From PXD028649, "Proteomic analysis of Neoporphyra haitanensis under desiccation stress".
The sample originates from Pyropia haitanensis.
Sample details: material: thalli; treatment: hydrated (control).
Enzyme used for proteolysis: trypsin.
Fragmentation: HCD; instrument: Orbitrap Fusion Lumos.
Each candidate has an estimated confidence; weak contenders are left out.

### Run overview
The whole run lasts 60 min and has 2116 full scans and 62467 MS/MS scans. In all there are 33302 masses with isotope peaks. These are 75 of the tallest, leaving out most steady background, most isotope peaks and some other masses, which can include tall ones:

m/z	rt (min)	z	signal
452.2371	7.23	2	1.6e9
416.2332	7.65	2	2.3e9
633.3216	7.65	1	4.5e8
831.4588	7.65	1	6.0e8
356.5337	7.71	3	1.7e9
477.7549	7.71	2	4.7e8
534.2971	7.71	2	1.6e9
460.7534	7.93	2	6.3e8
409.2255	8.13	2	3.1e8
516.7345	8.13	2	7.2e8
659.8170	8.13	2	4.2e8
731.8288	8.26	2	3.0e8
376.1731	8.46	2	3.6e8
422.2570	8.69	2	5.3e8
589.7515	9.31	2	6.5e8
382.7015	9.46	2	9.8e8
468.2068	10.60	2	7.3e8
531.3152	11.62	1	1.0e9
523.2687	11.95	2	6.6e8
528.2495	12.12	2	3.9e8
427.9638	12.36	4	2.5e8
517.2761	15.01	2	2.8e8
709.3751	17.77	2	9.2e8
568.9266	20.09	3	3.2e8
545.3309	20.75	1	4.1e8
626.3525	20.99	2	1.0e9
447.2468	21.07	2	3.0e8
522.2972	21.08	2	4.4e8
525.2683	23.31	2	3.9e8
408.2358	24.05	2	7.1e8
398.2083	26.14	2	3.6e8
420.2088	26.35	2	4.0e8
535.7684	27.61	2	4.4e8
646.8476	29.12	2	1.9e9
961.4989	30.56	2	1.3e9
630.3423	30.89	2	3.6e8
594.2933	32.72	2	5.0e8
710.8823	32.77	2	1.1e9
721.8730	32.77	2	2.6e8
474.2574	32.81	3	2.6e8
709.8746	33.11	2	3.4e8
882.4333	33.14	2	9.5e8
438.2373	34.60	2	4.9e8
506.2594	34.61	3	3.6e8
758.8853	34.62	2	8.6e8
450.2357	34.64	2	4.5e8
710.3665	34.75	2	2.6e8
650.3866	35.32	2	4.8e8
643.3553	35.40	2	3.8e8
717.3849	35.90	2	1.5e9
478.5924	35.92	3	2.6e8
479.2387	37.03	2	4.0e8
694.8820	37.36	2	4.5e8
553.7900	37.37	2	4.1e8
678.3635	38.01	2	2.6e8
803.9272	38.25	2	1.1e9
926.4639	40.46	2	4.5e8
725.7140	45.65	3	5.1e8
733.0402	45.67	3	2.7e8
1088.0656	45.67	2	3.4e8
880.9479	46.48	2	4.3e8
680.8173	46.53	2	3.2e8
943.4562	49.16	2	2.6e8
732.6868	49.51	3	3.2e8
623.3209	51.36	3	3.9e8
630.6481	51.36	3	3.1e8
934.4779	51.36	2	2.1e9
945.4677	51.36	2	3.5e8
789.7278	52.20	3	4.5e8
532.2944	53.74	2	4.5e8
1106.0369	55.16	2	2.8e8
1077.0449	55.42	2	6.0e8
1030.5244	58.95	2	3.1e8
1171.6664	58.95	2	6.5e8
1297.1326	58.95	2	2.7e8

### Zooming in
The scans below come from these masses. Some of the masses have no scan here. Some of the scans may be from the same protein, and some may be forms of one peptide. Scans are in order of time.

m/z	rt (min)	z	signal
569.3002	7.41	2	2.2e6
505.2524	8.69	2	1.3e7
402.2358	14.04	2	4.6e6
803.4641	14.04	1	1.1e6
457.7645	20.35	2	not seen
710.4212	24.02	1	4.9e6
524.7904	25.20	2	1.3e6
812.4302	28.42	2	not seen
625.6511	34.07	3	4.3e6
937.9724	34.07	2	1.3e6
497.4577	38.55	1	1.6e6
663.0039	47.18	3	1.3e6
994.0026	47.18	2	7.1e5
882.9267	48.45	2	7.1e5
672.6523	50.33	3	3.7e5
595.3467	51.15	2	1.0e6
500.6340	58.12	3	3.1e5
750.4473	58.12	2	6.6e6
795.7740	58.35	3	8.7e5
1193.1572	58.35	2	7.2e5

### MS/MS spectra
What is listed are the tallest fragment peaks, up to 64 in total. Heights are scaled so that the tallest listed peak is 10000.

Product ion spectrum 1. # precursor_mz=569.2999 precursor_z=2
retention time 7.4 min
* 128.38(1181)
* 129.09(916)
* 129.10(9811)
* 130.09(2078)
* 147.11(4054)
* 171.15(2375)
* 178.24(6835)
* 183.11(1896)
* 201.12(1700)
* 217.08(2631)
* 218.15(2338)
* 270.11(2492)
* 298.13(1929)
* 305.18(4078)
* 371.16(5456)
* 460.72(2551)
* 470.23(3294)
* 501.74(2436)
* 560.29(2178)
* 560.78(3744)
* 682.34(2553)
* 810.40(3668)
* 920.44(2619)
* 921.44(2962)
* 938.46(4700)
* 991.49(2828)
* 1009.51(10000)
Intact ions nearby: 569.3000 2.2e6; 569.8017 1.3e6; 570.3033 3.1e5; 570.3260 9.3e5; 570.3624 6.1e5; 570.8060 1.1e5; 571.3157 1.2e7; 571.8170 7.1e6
Matched peaks: [(129.10, "y1-H2O"), (130.09, "y1-NH3"), (147.11, "y1"), (183.11, "b2-NH3"), (201.12, "y2-NH3"), (217.08, "int. ES"), (218.15, "y2"), (305.18, "y3"), (460.72, "b8^2"), (560.29, "prec-H2O^2"), (560.78, "prec-NH3^2"), (682.34, "y6"), (810.40, "y7"), (920.44, "b8"), (921.44, "y8-NH3"), (938.46, "y8"), (991.49, "b9"), (1009.51, "y9")]
Rank 1: KAQQFTESAK
Estimated confidence: confident
Protein: Uncharacterized protein (I4F81_001209, A0ACC3BL05, Pyropia yezoensis)

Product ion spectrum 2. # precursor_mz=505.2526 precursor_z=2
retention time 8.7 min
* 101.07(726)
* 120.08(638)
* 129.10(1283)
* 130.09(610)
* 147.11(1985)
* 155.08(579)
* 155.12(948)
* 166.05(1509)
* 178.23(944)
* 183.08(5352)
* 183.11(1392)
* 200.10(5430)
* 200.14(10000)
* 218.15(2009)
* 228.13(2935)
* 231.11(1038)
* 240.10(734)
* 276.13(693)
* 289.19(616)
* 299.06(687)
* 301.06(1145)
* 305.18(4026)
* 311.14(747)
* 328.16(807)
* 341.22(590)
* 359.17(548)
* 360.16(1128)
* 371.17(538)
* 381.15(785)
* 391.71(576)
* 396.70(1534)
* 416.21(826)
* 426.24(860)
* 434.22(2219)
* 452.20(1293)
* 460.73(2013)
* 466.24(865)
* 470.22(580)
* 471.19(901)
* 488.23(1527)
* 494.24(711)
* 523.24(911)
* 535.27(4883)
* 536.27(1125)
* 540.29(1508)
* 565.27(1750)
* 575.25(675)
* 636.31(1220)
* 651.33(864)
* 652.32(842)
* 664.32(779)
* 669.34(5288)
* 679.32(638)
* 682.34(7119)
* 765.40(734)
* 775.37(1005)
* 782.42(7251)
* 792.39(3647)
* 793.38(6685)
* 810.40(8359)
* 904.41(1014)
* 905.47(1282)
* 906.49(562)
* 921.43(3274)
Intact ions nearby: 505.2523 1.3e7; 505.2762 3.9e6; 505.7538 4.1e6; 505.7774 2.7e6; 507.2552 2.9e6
Compared with scan 1, the neutral mass is about 128.09 Da lighter. The peaks in common include scan 1's y1, y2, y3, y6 and y7.
Matched peaks: [(101.07, "imm. Q"), (120.08, "imm. F"), (129.10, "y1-H2O"), (130.09, "y1-NH3"), (147.11, "y1"), (183.08, "b2-NH3"), (200.10, "b2"), (200.14, "y2-H2O"), (218.15, "y2"), (276.13, "int. QF"), (305.18, "y3"), (311.14, "b3-NH3"), (328.16, "b3"), (396.70, "y7-H2O^2"), (416.21, "y4-H2O"), (434.22, "y4"), (460.73, "y8-H2O^2"), (535.27, "y5"), (664.32, "y6-H2O"), (682.34, "y6"), (792.39, "y7-H2O"), (793.38, "y7-NH3"), (810.40, "y7"), (921.43, "y8-NH3")]
Rank 1: AQQFTESAK
Estimated confidence: confident
Protein: Uncharacterized protein (I4F81_001209, A0ACC3BL05, Pyropia yezoensis)

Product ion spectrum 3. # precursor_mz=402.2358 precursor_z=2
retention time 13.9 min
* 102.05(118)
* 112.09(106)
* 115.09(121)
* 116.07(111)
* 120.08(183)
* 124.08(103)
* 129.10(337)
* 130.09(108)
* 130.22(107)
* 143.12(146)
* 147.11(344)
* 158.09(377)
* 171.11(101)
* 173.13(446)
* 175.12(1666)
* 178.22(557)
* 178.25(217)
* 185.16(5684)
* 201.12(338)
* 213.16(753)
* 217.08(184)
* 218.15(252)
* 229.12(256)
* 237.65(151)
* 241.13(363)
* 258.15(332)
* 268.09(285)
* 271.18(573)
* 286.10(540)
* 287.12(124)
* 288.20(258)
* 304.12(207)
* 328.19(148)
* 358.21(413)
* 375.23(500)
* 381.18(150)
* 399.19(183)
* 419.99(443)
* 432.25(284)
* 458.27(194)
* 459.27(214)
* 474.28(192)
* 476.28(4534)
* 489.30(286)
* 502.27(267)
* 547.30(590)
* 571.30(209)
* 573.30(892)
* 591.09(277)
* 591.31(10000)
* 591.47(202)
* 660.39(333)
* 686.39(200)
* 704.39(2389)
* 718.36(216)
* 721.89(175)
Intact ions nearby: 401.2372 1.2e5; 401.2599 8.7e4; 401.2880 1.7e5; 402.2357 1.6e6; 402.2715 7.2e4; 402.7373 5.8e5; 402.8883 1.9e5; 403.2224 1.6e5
Matched peaks: [(112.09, "imm. R-NH3"), (158.09, "y1-NH3"), (173.13, "int. SI-CO"), (175.12, "y1"), (185.16, "a2"), (201.12, "int. SI"), (213.16, "b2"), (217.08, "int. DT"), (229.12, "int. ID"), (271.18, "y2-NH3"), (286.10, "int. DTS-H2O"), (288.20, "y2"), (304.12, "int. DTS"), (328.19, "b3"), (358.21, "y3-NH3"), (375.23, "y3"), (458.27, "y4-H2O"), (476.28, "y4"), (573.30, "y5-H2O"), (591.31, "y5"), (686.39, "y6-H2O"), (704.39, "y6")]
Rank 1: VIDTSIR
Estimated confidence: confident
Protein: ATP synthase subunit delta, chloroplastic (atpD, M9PRZ7, Pyropia haitanensis)

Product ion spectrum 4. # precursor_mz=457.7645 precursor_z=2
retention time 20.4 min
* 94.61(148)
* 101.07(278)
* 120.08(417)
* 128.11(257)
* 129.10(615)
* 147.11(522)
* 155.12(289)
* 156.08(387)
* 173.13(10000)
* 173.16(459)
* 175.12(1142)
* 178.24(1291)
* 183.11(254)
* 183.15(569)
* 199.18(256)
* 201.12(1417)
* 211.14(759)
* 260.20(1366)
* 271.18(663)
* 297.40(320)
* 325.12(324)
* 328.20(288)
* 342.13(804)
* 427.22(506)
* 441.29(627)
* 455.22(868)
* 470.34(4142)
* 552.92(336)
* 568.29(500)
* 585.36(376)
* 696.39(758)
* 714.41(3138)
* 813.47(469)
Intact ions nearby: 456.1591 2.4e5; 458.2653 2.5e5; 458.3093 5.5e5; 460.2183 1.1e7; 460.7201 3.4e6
Matched peaks: [(129.10, "y1-H2O"), (147.11, "y1"), (173.13, "a2"), (183.11, "b2-H2O"), (183.15, "int. PI-CO"), (201.12, "b2"), (211.14, "int. PI"), (260.20, "y2"), (342.13, "int. EDP"), (455.22, "int. EDPI"), (470.34, "y4"), (585.36, "y5"), (696.39, "y6-H2O"), (714.41, "y6"), (813.47, "y7")]
Rank 1: TVEDPIIK
Estimated confidence: confident
Protein: Uncharacterized protein (I4F81_001091, A0ACC3BKM8, Pyropia yezoensis)

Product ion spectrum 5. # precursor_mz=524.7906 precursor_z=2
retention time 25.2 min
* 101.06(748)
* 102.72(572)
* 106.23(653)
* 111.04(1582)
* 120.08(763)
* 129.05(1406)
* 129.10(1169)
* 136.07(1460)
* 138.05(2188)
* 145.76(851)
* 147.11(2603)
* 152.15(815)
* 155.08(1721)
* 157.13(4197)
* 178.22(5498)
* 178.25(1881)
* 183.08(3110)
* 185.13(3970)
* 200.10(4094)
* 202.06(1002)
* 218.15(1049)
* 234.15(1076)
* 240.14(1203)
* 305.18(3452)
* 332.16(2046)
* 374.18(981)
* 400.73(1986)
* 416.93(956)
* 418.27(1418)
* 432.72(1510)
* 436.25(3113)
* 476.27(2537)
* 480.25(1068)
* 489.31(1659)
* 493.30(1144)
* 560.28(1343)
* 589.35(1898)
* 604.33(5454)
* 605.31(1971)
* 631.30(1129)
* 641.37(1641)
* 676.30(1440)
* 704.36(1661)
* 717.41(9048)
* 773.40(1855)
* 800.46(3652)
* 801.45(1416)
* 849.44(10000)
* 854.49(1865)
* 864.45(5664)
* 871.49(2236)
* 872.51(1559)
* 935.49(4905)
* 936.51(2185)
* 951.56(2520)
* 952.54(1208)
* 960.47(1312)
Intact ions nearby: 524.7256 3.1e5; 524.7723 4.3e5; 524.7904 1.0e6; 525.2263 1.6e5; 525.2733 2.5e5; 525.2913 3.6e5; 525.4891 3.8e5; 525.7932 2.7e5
Matched peaks: [(129.10, "y1-H2O"), (147.11, "y1"), (157.13, "a2"), (185.13, "b2"), (234.15, "y2"), (305.18, "y3"), (400.73, "y8-CH4SO^2"), (418.27, "y4"), (432.72, "y8^2"), (489.31, "y5"), (560.28, "b5"), (604.33, "y6"), (717.41, "y7"), (864.45, "y8"), (871.49, "y9-CH4SO"), (935.49, "y9")]
Rank 1: IAM(ox)LDAIASK
Estimated confidence: confident
Protein: ATP synthase subunit delta, chloroplastic (atpD, M9PRZ7, Pyropia haitanensis)

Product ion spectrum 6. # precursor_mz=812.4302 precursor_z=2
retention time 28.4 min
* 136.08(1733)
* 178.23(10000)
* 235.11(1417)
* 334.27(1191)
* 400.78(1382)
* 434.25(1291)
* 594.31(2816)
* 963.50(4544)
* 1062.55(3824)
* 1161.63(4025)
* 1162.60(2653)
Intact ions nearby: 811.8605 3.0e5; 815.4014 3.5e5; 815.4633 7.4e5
Matched peaks: [(136.08, "imm. Y"), (235.11, "b2"), (963.50, "y11"), (1062.55, "y12"), (1161.63, "y13"), (1162.60, "b13")]
Rank 1: YAAGVVVGTASSVGASAR picked at isotope +1
Estimated confidence: probable
Protein: Uncharacterized protein (I4F81_005234, A0ACC3BX93, Pyropia yezoensis)

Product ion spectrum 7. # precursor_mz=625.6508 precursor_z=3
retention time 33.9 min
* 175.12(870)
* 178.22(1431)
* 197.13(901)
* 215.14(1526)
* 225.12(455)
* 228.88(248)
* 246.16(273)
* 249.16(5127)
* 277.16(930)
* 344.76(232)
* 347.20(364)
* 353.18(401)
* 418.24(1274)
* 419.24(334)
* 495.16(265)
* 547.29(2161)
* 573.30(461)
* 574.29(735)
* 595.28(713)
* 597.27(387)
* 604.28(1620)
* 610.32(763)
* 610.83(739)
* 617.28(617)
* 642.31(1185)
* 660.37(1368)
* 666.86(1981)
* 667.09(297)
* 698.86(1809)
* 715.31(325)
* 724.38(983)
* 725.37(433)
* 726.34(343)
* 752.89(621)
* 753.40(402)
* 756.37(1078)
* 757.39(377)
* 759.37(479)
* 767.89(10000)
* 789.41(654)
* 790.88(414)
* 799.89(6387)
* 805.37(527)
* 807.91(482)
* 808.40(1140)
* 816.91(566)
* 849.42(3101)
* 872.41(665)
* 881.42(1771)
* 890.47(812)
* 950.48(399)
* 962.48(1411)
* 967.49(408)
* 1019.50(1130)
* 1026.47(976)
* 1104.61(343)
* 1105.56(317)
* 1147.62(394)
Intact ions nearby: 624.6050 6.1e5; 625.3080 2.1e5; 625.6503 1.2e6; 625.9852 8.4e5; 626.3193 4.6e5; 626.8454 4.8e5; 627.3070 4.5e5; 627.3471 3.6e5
Matched peaks: [(175.12, "y1"), (215.14, "a2"), (225.12, "b2-H2O"), (246.16, "y2"), (347.20, "y3"), (353.18, "b3-H2O"), (418.24, "y4"), (547.29, "y5"), (574.29, "y10^2"), (660.37, "y6"), (752.89, "y13^2"), (756.37, "b13-NH3^2"), (789.41, "y7"), (807.91, "y14-H2O^2"), (808.40, "y14-NH3^2"), (816.91, "y14^2"), (890.47, "y8"), (967.49, "b8-H2O"), (1019.50, "y9"), (1147.62, "y10")]
Rank 1: ELQDELKETEIEATAR
Estimated confidence: confident
Protein: Uncharacterized protein (I4F81_001209, A0ACC3BL05, Pyropia yezoensis)

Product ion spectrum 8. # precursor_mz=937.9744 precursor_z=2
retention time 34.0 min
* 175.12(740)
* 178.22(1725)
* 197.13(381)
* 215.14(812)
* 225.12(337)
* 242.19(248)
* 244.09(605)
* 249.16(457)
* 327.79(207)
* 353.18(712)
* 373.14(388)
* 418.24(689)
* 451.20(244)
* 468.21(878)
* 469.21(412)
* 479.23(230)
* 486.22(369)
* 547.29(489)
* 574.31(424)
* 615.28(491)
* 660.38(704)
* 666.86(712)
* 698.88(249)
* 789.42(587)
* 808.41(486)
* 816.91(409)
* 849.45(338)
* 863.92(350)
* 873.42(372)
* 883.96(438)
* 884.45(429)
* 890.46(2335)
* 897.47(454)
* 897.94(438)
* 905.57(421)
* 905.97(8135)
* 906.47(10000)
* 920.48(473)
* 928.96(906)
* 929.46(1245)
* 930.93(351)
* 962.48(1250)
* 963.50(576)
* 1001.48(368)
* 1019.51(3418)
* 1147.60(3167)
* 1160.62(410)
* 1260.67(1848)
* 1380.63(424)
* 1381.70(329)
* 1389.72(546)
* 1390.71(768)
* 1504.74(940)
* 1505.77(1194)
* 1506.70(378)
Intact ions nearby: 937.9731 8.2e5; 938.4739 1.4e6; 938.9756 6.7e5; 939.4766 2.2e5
Same neutral mass as scan 7, at another charge and at about the same time. Recurring here: scan 7's y4, y5, y6, y7, y8, y9, y10 and y14^2.
Matched peaks: [(175.12, "y1"), (215.14, "a2"), (225.12, "b2-H2O"), (353.18, "b3-H2O"), (373.14, "int. QDE"), (418.24, "y4"), (468.21, "b4-H2O"), (486.22, "b4"), (547.29, "y5"), (574.31, "y10^2"), (660.38, "y6"), (789.42, "y7"), (816.91, "y14^2"), (873.42, "y8-NH3"), (890.46, "y8"), (928.96, "prec-H2O^2"), (929.46, "prec-NH3^2"), (1001.48, "y9-H2O"), (1019.51, "y9"), (1147.60, "y10"), (1260.67, "y11"), (1389.72, "y12"), (1504.74, "y13")]
Rank 1: ELQDELKETEIEATAR
Estimated confidence: confident
Protein: Uncharacterized protein (I4F81_001209, A0ACC3BL05, Pyropia yezoensis)

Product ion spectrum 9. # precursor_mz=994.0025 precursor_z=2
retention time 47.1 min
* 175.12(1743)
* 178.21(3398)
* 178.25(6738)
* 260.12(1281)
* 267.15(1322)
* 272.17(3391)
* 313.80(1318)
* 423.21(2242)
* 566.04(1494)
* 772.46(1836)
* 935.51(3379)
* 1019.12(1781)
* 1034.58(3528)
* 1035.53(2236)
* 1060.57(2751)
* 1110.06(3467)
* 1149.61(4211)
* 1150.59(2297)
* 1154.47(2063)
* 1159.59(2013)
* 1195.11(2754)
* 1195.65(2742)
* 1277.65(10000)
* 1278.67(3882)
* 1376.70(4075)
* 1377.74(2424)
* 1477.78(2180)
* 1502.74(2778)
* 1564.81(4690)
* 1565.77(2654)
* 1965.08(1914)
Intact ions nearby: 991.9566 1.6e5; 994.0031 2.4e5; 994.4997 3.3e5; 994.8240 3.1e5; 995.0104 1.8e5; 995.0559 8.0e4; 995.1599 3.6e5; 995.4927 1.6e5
Matched peaks: [(175.12, "y1"), (267.15, "a2"), (272.17, "y2"), (423.21, "b3"), (1034.58, "y9"), (1149.61, "y10"), (1277.65, "y11"), (1376.70, "y12"), (1477.78, "y13"), (1564.81, "y14")]
Rank 1: FFQSTVQDLYANTLSPR
Estimated confidence: confident
Protein: Uncharacterized protein (I4F81_007357, A0ACC3C4A3, Pyropia yezoensis)

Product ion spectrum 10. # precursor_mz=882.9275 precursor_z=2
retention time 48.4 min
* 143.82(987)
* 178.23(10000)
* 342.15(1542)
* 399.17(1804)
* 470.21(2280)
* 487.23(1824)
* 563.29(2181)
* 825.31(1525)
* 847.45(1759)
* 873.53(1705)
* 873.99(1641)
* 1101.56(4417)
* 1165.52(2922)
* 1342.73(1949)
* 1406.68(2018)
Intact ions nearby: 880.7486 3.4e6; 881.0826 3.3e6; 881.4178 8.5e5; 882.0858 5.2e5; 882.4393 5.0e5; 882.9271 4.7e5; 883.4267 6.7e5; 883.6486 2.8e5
Matched peaks: [(342.15, "b3-NH3"), (399.17, "b4-NH3"), (470.21, "b5-NH3"), (487.23, "b5"), (563.29, "y5"), (847.45, "y8"), (1165.52, "y11"), (1406.68, "y14")]
Rank 1: NPFGALGNM(ox)GNIMDAVK
Estimated confidence: probable
Protein: Uncharacterized protein (I4F81_001209, A0ACC3BL05, Pyropia yezoensis)

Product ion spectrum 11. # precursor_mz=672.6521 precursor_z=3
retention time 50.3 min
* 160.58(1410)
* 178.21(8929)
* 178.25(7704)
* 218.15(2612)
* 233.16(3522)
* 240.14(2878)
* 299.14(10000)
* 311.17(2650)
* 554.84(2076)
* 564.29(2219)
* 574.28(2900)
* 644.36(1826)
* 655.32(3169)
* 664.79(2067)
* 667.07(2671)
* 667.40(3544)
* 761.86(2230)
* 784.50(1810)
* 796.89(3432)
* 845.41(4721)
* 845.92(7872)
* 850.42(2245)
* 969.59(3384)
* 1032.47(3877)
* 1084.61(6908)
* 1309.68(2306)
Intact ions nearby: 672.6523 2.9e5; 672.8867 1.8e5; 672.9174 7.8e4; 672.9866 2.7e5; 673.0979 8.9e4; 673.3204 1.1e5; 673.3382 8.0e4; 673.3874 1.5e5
Matched peaks: none made
Rank 1: not identified

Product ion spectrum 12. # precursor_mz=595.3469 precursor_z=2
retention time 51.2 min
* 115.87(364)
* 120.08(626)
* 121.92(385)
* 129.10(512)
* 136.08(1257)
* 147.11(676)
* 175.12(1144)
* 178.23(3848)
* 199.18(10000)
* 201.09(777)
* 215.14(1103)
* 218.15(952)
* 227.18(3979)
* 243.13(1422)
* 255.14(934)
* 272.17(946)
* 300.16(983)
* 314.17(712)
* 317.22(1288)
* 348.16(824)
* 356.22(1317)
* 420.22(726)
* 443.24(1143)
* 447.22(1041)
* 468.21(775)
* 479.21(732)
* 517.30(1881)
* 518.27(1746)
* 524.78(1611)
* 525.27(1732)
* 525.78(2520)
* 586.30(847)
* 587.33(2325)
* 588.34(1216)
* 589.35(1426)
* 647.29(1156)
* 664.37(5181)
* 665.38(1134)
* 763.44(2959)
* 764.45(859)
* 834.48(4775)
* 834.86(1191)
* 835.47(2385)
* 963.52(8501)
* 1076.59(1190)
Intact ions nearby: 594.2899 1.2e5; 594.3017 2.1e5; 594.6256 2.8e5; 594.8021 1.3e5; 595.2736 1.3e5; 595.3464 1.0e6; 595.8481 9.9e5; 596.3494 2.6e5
Matched peaks: [(120.08, "imm. F"), (129.10, "y1-H2O"), (147.11, "y1"), (199.18, "a2"), (201.09, "int. EA"), (215.14, "int. LE-CO"), (218.15, "y2"), (227.18, "b2"), (243.13, "int. LE"), (300.16, "int. EAV"), (317.22, "y3"), (348.16, "int. FAE"), (356.22, "b3"), (517.30, "y5"), (664.37, "y6"), (763.44, "y7"), (834.48, "y8"), (963.52, "y9"), (1076.59, "y10")]
Rank 1: LLEAVFAEVAK
Estimated confidence: confident
Protein: Uncharacterized protein (I4F81_005234, A0ACC3BX93, Pyropia yezoensis)

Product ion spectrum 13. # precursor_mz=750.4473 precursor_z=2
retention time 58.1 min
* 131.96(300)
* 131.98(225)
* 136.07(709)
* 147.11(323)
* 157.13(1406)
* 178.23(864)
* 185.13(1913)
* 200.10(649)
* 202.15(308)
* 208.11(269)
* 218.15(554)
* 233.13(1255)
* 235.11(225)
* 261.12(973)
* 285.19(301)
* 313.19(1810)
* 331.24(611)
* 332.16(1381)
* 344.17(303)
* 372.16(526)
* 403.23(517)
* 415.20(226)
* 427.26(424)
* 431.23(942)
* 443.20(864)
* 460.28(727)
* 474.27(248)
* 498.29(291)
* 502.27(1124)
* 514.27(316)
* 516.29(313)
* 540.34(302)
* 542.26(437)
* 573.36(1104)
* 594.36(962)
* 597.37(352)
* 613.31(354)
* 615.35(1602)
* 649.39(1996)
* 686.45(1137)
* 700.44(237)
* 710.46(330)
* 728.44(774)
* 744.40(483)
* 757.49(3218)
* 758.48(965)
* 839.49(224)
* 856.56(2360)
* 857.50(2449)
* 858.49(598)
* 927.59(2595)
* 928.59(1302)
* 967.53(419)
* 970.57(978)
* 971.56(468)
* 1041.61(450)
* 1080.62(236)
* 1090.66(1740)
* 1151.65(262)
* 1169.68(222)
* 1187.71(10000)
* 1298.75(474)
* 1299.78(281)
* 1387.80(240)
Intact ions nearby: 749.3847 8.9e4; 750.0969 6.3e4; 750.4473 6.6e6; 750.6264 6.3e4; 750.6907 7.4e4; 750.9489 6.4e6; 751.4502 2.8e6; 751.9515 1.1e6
Matched peaks: [(136.07, "imm. Y"), (147.11, "y1"), (157.13, "a2"), (185.13, "b2"), (200.10, "int. AQ"), (218.15, "y2"), (233.13, "int. PY-CO"), (235.11, "int. YA"), (261.12, "int. PY"), (285.19, "a3"), (313.19, "b3"), (331.24, "y3"), (332.16, "int. PYA"), (427.26, "int. ALLE"), (431.23, "int. PYAV"), (460.28, "y4"), (502.27, "int. PYAVA"), (573.36, "y5"), (594.36, "y11^2"), (615.35, "int. PYAVAL"), (649.39, "y12-H2O^2"), (686.45, "y6"), (757.49, "y7"), (856.56, "y8"), (927.59, "y9"), (1090.66, "y10"), (1151.65, "b11-H2O"), (1169.68, "y11-H2O"), (1187.71, "y11"), (1298.75, "y12-NH3")]
Rank 1: IAQPYAVALLELAK
Estimated confidence: confident
Protein: ATP synthase subunit delta, chloroplastic (atpD, M9PRZ7, Pyropia haitanensis)

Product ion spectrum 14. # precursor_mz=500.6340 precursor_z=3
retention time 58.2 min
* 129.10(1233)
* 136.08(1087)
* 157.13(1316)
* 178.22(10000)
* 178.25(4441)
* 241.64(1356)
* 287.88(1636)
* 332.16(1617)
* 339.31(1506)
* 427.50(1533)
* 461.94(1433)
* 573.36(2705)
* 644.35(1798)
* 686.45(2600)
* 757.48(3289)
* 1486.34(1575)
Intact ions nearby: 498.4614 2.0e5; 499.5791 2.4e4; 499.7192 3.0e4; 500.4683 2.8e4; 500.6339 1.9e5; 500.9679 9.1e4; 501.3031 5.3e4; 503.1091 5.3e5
The same neutral mass as scan 13, at another charge and at about the same time. Recurring here: that scan's y5, y6 and y7.
Matched peaks: [(129.10, "y1-H2O"), (136.08, "imm. Y"), (157.13, "a2"), (332.16, "int. PYA"), (573.36, "y5"), (644.35, "b6"), (686.45, "y6"), (757.48, "y7")]
Rank 1: IAQPYAVALLELAK
Estimated confidence: probable
Protein: ATP synthase subunit delta, chloroplastic (atpD, M9PRZ7, Pyropia haitanensis)

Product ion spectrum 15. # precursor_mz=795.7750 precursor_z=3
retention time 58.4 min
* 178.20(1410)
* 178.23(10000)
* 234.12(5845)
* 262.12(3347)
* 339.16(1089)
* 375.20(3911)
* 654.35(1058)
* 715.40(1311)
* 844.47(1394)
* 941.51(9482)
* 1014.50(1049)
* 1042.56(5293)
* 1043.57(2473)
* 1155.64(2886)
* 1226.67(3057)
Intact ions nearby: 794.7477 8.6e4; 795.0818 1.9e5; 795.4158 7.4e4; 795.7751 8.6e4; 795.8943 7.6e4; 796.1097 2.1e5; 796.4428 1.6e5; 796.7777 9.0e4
Matched peaks: [(234.12, "a2"), (262.12, "b2"), (375.20, "b3"), (715.40, "y6"), (941.51, "y8"), (1042.56, "y9"), (1155.64, "y10"), (1226.67, "y11")]
Rank 1: NFIPSATLTTLAITPENEALLR
Estimated confidence: probable
Protein: Uncharacterized protein (I4F81_000975, A0ACC3BKC3, Pyropia yezoensis)

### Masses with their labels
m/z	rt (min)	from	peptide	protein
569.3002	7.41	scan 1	KAQQFTESAK	Uncharacterized protein (A0ACC3BL05)
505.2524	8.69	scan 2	AQQFTESAK	Uncharacterized protein (A0ACC3BL05)
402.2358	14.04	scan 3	VIDTSIR	atpD
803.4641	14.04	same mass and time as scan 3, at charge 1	VIDTSIR	atpD
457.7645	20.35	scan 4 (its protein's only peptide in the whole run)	TVEDPIIK	Uncharacterized protein (A0ACC3BKM8) (rests on one peptide)
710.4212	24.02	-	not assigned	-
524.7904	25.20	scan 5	IAM(ox)LDAIASK	atpD
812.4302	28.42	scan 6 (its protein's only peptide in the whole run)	YAAGVVVGTASSVGASAR picked at isotope +1	Uncharacterized protein (A0ACC3BX93) (rests on one peptide)
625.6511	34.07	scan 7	ELQDELKETEIEATAR	Uncharacterized protein (A0ACC3BL05)
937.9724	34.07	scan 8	ELQDELKETEIEATAR	Uncharacterized protein (A0ACC3BL05)
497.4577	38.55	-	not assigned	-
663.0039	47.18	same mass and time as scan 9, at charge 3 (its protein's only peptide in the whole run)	FFQSTVQDLYANTLSPR	Uncharacterized protein (A0ACC3C4A3) (rests on one peptide)
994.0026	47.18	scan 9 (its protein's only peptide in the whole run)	FFQSTVQDLYANTLSPR	Uncharacterized protein (A0ACC3C4A3) (rests on one peptide)
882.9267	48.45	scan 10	NPFGALGNM(ox)GNIMDAVK	Uncharacterized protein (A0ACC3BL05)
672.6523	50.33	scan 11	not assigned	-
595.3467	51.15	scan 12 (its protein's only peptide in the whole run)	LLEAVFAEVAK	Uncharacterized protein (A0ACC3BX93) (rests on one peptide)
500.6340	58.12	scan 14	IAQPYAVALLELAK	atpD
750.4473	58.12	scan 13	IAQPYAVALLELAK	atpD
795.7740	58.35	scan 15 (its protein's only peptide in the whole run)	NFIPSATLTTLAITPENEALLR	Uncharacterized protein (A0ACC3BKC3) (rests on one peptide)
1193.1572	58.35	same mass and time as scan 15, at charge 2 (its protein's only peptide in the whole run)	NFIPSATLTTLAITPENEALLR	Uncharacterized protein (A0ACC3BKC3) (rests on one peptide)

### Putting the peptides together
- Scans 1, 2, 7, 8 and 10: 4 peptides of Uncharacterized protein (I4F81_001209, A0ACC3BL05, Pyropia yezoensis). These scans cover residues 54-96 of its 316 residues.
- Scans 3, 5, 13 and 14: 3 peptides of ATP synthase subunit delta, chloroplastic (atpD, M9PRZ7, Pyropia haitanensis). These scans cover residues 10-23, 91-100 and 165-171 of its 186 residues.
- Scans 6 and 12: 2 peptides of Uncharacterized protein (I4F81_005234, A0ACC3BX93, Pyropia yezoensis). These scans cover residues 149-159 and 293-310 of its 606 residues.